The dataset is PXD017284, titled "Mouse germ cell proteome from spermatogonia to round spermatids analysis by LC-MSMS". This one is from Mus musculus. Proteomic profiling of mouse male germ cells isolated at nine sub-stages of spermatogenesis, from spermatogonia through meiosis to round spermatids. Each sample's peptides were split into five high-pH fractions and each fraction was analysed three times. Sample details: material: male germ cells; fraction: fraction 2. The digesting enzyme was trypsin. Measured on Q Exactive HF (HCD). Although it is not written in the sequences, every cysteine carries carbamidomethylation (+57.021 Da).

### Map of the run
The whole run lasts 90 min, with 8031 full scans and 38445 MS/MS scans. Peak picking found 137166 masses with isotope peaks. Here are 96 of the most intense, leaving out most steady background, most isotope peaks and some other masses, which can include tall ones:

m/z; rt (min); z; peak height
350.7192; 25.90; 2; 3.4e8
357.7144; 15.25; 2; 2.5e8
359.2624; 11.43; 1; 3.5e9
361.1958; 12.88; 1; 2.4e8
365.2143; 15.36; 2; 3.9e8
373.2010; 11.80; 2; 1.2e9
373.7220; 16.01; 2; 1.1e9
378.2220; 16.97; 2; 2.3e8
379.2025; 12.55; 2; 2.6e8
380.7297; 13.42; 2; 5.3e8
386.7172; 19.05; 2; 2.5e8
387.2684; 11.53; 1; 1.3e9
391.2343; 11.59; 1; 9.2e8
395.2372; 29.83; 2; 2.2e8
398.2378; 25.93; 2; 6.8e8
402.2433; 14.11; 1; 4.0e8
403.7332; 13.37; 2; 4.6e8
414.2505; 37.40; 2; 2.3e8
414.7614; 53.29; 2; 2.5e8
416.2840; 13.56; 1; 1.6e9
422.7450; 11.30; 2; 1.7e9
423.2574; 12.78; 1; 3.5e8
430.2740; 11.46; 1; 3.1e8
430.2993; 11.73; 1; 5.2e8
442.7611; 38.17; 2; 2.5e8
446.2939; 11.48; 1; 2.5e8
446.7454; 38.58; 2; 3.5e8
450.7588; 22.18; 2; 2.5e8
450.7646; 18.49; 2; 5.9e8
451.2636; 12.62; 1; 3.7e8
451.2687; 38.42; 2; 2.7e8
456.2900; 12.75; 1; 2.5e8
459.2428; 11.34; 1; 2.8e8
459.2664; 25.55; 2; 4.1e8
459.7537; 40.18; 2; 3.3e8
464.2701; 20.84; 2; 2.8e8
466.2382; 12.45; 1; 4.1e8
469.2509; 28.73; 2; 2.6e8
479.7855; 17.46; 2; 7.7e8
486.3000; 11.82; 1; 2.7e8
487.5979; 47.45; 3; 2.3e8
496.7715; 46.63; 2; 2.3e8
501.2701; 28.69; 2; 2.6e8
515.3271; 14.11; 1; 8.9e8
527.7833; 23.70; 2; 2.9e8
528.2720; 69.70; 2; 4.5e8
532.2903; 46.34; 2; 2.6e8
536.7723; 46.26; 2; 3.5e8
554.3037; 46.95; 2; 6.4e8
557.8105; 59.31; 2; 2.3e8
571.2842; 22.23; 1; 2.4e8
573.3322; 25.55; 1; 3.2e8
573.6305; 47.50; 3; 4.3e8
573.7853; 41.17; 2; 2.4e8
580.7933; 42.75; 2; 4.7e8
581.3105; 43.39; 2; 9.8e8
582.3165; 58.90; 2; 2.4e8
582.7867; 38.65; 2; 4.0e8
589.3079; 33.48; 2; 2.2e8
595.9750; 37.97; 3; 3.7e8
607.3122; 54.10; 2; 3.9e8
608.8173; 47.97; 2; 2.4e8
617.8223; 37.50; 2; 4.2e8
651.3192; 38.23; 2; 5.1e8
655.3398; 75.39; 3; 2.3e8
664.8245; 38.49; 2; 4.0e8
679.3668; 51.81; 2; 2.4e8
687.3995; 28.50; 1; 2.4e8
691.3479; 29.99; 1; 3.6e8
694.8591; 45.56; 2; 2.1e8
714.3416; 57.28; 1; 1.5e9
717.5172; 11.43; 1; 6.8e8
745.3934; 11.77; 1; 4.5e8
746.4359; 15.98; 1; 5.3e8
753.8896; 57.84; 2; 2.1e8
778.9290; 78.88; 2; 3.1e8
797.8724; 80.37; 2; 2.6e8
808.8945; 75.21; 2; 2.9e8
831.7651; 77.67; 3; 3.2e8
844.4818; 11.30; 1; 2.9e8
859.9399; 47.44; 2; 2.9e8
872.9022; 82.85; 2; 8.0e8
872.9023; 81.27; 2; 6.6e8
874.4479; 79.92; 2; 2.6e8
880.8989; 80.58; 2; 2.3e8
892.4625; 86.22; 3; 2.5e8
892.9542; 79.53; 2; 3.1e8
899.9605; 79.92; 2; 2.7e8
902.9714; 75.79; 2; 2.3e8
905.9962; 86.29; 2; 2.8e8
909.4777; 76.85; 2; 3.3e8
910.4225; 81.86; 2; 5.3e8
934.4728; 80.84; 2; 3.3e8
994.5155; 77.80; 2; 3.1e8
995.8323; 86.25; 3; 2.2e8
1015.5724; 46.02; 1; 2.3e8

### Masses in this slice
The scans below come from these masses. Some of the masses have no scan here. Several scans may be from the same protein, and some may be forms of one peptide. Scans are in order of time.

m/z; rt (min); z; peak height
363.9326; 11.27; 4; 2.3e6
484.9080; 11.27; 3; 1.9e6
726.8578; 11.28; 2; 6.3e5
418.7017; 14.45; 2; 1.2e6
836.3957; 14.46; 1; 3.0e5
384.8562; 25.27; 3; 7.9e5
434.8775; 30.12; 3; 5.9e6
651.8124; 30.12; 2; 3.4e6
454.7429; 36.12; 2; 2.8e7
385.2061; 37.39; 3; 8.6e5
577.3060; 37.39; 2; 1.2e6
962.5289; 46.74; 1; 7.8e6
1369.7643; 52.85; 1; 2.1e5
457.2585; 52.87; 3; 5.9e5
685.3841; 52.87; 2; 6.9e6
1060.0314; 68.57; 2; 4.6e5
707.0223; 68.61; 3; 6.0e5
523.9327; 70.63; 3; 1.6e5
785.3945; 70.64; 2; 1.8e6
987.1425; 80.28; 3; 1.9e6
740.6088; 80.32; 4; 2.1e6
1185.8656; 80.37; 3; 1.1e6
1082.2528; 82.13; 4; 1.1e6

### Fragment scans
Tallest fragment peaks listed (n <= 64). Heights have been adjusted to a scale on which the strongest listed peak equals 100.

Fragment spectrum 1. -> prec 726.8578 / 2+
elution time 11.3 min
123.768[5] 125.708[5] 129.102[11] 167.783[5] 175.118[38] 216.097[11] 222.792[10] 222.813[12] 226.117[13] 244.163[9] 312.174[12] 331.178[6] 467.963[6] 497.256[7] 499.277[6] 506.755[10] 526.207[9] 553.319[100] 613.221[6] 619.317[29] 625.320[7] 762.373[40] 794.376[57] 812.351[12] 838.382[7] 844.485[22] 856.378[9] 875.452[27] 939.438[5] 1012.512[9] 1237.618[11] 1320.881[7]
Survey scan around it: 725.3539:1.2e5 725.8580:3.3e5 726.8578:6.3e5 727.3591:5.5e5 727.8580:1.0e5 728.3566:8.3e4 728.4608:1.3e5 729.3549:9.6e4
Proposed sequence: SQPQHLHQGQHR 0.99
Labelled peaks:
175.118 → y1
312.174 → y2
497.256 → y4
625.320 → y5
762.373 → y6
875.452 → y7
1012.512 → y8
506.755 → y8++
1237.618 → y10
619.317 → y10++
216.097 → b2
939.438 → b8-NH3

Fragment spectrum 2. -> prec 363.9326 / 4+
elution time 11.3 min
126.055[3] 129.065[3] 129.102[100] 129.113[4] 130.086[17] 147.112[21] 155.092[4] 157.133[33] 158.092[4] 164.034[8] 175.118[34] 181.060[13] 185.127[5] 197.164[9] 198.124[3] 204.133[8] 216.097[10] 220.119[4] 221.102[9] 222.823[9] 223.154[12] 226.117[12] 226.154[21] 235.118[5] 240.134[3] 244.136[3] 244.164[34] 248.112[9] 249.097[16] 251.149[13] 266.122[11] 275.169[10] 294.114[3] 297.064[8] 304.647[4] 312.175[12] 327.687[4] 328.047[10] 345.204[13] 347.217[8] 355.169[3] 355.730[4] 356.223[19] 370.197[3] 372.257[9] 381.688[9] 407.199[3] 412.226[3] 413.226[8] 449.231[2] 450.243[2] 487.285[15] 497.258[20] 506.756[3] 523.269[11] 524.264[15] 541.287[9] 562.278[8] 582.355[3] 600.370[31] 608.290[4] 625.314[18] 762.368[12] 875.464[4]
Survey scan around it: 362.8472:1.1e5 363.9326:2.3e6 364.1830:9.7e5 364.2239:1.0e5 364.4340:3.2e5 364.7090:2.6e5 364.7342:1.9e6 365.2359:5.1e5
The same neutral mass as scan 1, at another charge and at about the same time. The peaks in common include that scan's b2, y1, y2, y4, y5, y6, y7 and y8++.
Proposed sequence: SQPQHLHQGQHR 0.99
Labelled peaks:
175.118 → y1
312.175 → y2
497.258 → y4
625.314 → y5
762.368 → y6
381.688 → y6++
875.464 → y7
506.756 → y8++
216.097 → b2
158.092 → y1-NH3
608.290 → y5-NH3
304.647 → y5-NH3++
562.278 → b10-H2O++
129.113 → imm. R

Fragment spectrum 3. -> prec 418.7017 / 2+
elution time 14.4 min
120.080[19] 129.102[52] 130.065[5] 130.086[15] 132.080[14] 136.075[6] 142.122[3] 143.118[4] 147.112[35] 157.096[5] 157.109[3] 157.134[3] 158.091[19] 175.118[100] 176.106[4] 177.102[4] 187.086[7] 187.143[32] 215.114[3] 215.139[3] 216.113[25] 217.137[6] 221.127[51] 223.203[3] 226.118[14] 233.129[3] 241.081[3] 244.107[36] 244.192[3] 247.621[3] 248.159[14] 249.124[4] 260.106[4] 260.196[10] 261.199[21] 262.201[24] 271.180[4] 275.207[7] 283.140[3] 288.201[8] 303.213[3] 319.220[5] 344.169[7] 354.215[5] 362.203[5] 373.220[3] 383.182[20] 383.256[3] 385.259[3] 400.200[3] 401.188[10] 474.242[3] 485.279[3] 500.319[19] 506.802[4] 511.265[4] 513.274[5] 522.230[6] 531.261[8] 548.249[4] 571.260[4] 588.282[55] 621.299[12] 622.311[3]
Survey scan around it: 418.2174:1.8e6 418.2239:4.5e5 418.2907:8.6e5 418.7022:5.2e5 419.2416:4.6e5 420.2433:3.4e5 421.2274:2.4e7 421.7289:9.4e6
Proposed sequence: TFGGGGGGAR 0.90
Labelled peaks:
175.118 → y1
474.242 → y6
531.261 → y7
588.282 → y8
249.124 → b2
157.109 → y1-H2O
158.091 → y1-NH3
571.260 → y8-NH3
221.127 → a2
120.080 → imm. F

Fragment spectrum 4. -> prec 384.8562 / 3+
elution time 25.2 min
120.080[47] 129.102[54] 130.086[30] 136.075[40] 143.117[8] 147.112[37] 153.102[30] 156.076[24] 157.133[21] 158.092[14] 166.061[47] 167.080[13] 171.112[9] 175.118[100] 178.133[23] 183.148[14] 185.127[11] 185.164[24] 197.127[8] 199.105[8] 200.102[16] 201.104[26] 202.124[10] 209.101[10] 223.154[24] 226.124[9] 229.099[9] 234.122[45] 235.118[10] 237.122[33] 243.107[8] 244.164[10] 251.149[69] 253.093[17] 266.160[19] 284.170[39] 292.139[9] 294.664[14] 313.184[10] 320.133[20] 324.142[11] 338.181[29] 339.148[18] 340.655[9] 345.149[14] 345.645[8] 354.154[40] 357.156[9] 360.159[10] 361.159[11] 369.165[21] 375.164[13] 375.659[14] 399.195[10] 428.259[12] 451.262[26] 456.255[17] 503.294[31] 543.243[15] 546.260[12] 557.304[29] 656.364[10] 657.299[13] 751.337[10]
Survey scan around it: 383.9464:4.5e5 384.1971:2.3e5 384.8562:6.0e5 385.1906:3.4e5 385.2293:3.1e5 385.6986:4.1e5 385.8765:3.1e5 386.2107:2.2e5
Proposed sequence: LHPMQFDHK 0.99
Labelled peaks:
147.112 → y1
284.170 → y2
399.195 → y3
200.102 → y3++
546.260 → y4
251.149 → b2
129.102 → y1-H2O
130.086 → y1-NH3
266.160 → y2-H2O
657.299 → y5-NH3
223.154 → a2
357.156 → int(PMQ)
120.080 → imm. F

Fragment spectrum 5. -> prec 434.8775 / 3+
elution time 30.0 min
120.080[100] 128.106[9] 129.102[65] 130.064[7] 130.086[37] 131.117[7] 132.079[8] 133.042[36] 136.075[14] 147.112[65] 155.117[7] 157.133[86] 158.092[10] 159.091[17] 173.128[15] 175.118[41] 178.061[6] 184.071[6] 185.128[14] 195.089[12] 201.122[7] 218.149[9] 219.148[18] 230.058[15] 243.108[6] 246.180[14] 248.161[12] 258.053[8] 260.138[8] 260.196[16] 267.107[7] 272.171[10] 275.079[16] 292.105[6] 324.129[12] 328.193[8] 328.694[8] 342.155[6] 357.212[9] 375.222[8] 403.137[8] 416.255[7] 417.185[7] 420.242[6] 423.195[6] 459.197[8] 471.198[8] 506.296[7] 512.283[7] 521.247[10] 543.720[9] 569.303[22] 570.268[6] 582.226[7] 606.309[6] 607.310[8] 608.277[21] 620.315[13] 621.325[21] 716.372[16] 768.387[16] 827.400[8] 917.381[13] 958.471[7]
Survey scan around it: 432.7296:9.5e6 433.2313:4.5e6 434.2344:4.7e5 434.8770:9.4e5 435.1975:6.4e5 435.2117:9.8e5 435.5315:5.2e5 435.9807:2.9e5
Proposed sequence: ALCNQFGHEVK 0.99
Labelled peaks:
147.112 → y1
246.180 → y2
375.222 → y3
512.283 → y4
569.303 → y5
716.372 → y6
958.471 → y8
185.128 → b2
459.197 → b4
129.102 → y1-H2O
130.086 → y1-NH3
357.212 → y3-H2O
827.400 → y7-NH3
157.133 → a2
324.129 → int(GHE)
342.155 → int(FGH)
403.137 → int(CNQ)
423.195 → int(GHEV)
471.198 → int(FGHE)
120.080 → imm. F
133.042 → imm. C(cam)

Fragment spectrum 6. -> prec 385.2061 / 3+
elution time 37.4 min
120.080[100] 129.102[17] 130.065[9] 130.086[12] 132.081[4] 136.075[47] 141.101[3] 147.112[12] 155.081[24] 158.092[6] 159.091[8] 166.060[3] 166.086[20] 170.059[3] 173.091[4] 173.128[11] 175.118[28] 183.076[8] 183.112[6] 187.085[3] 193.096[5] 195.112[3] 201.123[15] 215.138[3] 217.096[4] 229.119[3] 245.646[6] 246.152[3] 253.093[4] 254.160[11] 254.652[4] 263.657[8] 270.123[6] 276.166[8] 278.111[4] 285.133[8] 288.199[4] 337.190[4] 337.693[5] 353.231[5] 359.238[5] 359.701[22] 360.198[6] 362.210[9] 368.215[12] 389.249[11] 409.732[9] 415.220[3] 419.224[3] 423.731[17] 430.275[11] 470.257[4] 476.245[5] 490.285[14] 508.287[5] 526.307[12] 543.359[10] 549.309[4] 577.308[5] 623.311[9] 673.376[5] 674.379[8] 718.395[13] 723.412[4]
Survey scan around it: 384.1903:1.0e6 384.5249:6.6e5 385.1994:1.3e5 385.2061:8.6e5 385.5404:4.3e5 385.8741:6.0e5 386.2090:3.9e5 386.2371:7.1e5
Proposed sequence: RPVHLDQAAF 0.98
Labelled peaks:
166.086 → y1
254.160 → b2
353.231 → b3
490.285 → b4
245.646 → b4++
718.395 → b6
359.701 → b6++
423.731 → b7++
415.220 → b7-NH3++
577.308 → precursor++
120.080 → imm. F

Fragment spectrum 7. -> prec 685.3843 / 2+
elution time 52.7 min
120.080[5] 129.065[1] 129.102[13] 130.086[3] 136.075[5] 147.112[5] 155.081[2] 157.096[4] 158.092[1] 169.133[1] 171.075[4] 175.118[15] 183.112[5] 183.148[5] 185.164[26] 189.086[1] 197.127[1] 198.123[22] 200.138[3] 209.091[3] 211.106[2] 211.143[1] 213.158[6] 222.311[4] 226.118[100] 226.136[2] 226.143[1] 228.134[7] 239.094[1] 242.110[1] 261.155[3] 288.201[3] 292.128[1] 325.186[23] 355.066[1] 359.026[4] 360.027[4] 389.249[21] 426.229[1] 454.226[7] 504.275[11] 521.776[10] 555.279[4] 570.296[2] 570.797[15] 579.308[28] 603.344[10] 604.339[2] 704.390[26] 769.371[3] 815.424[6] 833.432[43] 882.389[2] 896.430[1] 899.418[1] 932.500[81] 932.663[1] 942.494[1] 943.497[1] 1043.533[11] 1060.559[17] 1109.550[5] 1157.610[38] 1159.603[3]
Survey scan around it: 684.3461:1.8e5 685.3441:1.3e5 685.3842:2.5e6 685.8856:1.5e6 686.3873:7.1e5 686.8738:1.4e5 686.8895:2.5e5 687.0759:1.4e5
Proposed sequence: IVPQVETVDTLR 0.99
Labelled peaks:
175.118 → y1
288.201 → y2
389.249 → y3
504.275 → y4
603.344 → y5
704.390 → y6
833.432 → y7
932.500 → y8
1060.559 → y9
1157.610 → y10
579.308 → y10++
213.158 → b2
158.092 → y1-NH3
815.424 → y7-H2O
1043.533 → y9-NH3
521.776 → y9-H2O++
570.797 → y10-NH3++
185.164 → a2
169.133 → int(VP-CO)
197.127 → int(VP)
198.123 → int(PQ-CO)
200.138 → int(QV-CO)
226.118 → int(PQ)
228.134 → int(QV)
325.186 → int(VPQ)
454.226 → int(PQVE)
555.279 → int(PQVET)

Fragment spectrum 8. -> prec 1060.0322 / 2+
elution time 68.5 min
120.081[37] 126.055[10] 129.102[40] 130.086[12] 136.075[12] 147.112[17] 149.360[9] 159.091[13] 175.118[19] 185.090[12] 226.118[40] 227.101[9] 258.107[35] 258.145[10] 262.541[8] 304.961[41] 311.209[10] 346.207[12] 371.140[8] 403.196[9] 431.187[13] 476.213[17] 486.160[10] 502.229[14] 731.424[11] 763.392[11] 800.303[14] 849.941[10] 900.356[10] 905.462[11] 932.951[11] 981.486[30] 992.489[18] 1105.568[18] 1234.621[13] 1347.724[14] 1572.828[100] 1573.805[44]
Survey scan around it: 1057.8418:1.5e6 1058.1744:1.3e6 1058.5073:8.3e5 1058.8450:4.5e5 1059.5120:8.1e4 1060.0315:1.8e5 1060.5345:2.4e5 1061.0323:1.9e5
Proposed sequence: AGEFAAPGALELSAATASASQAK 0.99
Labelled peaks:
147.112 → y1
346.207 → y3
763.392 → y8
905.462 → y10
992.489 → y11
1234.621 → y13
1572.828 → y17
258.107 → b3
476.213 → b5
129.102 → y1-H2O
130.086 → y1-NH3
226.118 → int(APG)
120.081 → imm. F

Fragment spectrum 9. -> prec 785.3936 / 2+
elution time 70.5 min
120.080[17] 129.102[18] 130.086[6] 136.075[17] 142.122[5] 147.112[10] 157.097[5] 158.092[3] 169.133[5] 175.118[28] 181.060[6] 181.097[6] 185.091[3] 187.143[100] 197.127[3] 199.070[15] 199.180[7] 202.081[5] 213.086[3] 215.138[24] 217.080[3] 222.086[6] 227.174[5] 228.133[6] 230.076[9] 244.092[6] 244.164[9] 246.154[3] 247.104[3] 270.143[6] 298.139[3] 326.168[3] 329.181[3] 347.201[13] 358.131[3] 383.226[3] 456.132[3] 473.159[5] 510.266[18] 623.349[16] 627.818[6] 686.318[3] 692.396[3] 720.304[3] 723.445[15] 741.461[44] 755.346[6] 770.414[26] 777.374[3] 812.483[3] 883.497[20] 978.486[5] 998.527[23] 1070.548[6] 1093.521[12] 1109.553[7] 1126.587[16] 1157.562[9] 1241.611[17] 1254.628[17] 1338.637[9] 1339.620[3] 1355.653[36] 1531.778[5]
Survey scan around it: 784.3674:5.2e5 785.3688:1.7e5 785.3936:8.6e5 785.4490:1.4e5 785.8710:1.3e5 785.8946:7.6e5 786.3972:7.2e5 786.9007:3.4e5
Proposed sequence: TINDQDLFLYTAR 0.99
Labelled peaks:
175.118 → y1
246.154 → y2
347.201 → y3
510.266 → y4
623.349 → y5
770.414 → y6
883.497 → y7
998.527 → y8
1126.587 → y9
1241.611 → y10
1355.653 → y11
215.138 → b2
329.181 → b3
158.092 → y1-NH3
1109.553 → y9-NH3
1338.637 → y11-NH3
197.127 → b2-H2O
187.143 → a2
202.081 → int(ND-CO)
228.133 → int(IN)
230.076 → int(ND)
244.092 → int(DQ)
358.131 → int(NDQ)
473.159 → int(NDQD)
120.080 → imm. F
136.075 → imm. Y

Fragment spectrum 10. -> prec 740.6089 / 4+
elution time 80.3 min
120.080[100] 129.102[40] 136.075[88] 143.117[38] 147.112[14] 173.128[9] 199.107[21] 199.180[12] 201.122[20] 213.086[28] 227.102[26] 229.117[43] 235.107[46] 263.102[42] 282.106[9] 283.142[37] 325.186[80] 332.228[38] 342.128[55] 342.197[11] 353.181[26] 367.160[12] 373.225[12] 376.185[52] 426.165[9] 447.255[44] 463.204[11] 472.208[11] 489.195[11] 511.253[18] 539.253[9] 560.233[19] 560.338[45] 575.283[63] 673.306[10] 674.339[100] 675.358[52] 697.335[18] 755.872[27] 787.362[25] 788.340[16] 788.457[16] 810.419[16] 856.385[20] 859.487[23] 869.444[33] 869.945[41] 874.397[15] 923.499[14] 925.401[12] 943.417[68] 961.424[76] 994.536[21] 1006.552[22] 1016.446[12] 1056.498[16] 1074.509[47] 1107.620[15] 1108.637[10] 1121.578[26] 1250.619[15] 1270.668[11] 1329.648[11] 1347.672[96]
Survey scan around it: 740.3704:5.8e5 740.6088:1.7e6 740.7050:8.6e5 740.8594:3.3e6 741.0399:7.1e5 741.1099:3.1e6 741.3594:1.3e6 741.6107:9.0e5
Proposed sequence: KLMSDPDSSIIDFYPEDFAIDLN(deam)GKK 0.99
Labelled peaks:
147.112 → y1
332.228 → y3
447.255 → y4
560.338 → y5
675.358 → y6
859.487 → y8
1006.552 → y9
1121.578 → y10
1250.619 → y11
1347.672 → y12
674.339 → y12++
755.872 → y13++
373.225 → b3
575.283 → b5
787.362 → b7
874.397 → b8
961.424 → b9
1074.509 → b10
129.102 → y1-H2O
856.385 → b8-H2O
943.417 → b9-H2O
472.208 → b9-H2O++
1056.498 → b10-H2O
173.128 → int(SI-CO)
199.107 → int(PE-CO)
201.122 → int(SI)
213.086 → int(DP)
227.102 → int(PE)
229.117 → int(ID)
235.107 → int(DF-CO)
263.102 → int(DF)
342.128 → int(PED)
376.185 → int(IDF)
426.165 → int(DFY)
489.195 → int(PEDF)
560.233 → int(PEDFA)
120.080 → imm. F
136.075 → imm. Y

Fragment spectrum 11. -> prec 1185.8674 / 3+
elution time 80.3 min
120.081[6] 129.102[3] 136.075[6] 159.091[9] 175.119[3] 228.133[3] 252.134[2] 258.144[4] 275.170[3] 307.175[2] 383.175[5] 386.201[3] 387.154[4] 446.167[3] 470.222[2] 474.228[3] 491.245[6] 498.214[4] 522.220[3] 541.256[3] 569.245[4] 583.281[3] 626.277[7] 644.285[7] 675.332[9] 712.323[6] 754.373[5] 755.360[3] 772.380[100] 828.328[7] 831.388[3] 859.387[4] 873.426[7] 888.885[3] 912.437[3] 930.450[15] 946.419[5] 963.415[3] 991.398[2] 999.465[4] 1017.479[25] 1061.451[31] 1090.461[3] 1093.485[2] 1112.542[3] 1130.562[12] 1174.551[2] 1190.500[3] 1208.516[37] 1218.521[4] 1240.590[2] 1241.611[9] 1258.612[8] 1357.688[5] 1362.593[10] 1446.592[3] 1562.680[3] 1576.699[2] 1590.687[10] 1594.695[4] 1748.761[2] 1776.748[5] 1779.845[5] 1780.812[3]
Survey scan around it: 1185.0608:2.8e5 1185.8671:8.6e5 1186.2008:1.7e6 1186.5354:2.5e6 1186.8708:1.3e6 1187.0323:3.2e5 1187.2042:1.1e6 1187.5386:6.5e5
Proposed sequence: DDRPVEFSDFPGPMWGSDYVQLSGTPPSSEQK 0.99
Labelled peaks:
275.170 → y2
491.245 → y4
675.332 → y6
772.380 → y7
873.426 → y8
930.450 → y9
1017.479 → y10
1130.562 → y11
1258.612 → y12
1357.688 → y13
1779.845 → y17
1174.551 → y22++
583.281 → b5
712.323 → b6
859.387 → b7
946.419 → b8
1061.451 → b9
1208.516 → b10
1362.593 → b12
1590.687 → b14
1776.748 → b15
888.885 → b15++
1576.699 → b29++
129.102 → y1-H2O
258.144 → y2-NH3
386.201 → y3-H2O
754.373 → y7-H2O
755.360 → y7-NH3
912.437 → y9-H2O
999.465 → y10-H2O
1112.542 → y11-H2O
1241.611 → y12-NH3
522.220 → b9-H2O++
1190.500 → b10-H2O
644.285 → b11-H2O++
1562.680 → a14
1748.761 → a15
228.133 → int(VQ)
252.134 → int(PGP)
383.175 → int(PGPM)
446.167 → int(WGSD)
498.214 → int(PPSSE)
626.277 → int(PPSSEQ)
120.081 → imm. F
136.075 → imm. Y
159.091 → imm. W

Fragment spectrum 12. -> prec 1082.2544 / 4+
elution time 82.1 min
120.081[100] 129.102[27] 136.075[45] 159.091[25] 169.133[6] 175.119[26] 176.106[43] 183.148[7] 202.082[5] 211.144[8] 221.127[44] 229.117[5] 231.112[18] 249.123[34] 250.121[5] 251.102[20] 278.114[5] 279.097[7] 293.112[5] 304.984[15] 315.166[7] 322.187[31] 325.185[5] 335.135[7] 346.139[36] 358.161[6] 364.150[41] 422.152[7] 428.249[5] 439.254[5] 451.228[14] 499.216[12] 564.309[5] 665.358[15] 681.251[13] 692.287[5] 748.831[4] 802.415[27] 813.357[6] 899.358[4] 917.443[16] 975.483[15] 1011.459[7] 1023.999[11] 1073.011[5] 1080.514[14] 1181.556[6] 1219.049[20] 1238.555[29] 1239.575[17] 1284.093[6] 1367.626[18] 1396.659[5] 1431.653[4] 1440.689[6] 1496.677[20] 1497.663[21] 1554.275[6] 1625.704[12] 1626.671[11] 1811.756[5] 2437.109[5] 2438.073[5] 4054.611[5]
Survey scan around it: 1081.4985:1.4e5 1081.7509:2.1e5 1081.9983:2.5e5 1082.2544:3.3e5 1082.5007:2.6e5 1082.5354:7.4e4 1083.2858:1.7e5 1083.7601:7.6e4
Proposed sequence: FTDYGNYEEVLLSNIKPVQTEAWEEEGTYDHTIEFR selected as M+3 0.90
Labelled peaks:
175.119 → y1
322.187 → y2
451.228 → y3
564.309 → y4
665.358 → y5
802.415 → y6
917.443 → y7
1080.514 → y8
1181.556 → y9
1367.626 → y11
1496.677 → y12
748.831 → y12++
1625.704 → y13
813.357 → y13++
1811.756 → y14
2437.109 → y20
1219.049 → y20++
1396.659 → y23++
249.123 → b2
364.150 → b3
1431.653 → y24-NH3++
231.112 → b2-H2O
346.139 → b3-H2O
681.251 → b6-NH3
221.127 → a2
202.082 → int(SN)
229.117 → int(EV)
250.121 → int(NY-CO)
251.102 → int(DY-CO)
278.114 → int(NY)
279.097 → int(DY)
293.112 → int(YE)
315.166 → int(LSN)
325.185 → int(PVQ)
335.135 → int(YGN)
358.161 → int(EEV)
422.152 → int(YEE)
428.249 → int(LLSN)
120.081 → imm. F
136.075 → imm. Y
159.091 → imm. W

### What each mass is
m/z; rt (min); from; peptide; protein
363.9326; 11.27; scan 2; SQPQHLHQGQHR; Tdrd3
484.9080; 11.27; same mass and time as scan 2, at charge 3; SQPQHLHQGQHR; Tdrd3
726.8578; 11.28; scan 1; SQPQHLHQGQHR; Tdrd3
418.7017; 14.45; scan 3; TFGGGGGGAR; Tdrd3
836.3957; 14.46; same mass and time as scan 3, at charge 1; TFGGGGGGAR; Tdrd3
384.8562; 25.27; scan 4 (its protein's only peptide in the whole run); LHPMQFDHK; Med7 (rests on one peptide)
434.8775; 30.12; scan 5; ALCNQFGHEVK; Xrn2
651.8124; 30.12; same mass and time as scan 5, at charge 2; ALCNQFGHEVK; Xrn2
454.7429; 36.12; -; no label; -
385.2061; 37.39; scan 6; RPVHLDQAAF; Xrn2
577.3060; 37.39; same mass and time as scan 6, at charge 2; RPVHLDQAAF; Xrn2
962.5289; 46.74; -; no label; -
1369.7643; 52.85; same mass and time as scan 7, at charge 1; IVPQVETVDTLR; Map3k4
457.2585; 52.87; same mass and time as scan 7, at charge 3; IVPQVETVDTLR; Map3k4
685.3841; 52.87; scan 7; IVPQVETVDTLR; Map3k4
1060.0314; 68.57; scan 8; AGEFAAPGALELSAATASASQAK; Dcaf10
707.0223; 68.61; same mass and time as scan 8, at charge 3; AGEFAAPGALELSAATASASQAK; Dcaf10
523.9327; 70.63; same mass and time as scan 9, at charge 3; TINDQDLFLYTAR; Map3k4
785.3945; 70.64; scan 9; TINDQDLFLYTAR; Map3k4
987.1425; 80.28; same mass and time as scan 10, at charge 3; KLMSDPDSSIIDFYPEDFAIDLN(deam)GKK; Xrn2
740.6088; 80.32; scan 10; KLMSDPDSSIIDFYPEDFAIDLN(deam)GKK; Xrn2
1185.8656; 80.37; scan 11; DDRPVEFSDFPGPMWGSDYVQLSGTPPSSEQK; Map3k4
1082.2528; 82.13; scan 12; FTDYGNYEEVLLSNIKPVQTEAWEEEGTYDHTIEFR selected as M+3; Tdrd3

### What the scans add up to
- Scans 1, 2, 3 and 12: 3 peptides of Tudor domain-containing protein 3 (Tdrd3, Q91W18). These scans cover residues 242-251, 384-395 and 683-718 of its 743 residues.
- Scans 5, 6 and 10: 3 peptides of 5'-3' exoribonuclease 2 (Xrn2, Q9DBR1). These scans cover residues 264-274, 616-641 and 806-815 of its 951 residues.
- Scans 7, 9 and 11: 3 peptides of Mitogen-activated protein kinase kinase kinase 4 (Map3k4, O08648). These scans cover residues 269-281, 555-586 and 918-929 of its 1597 residues.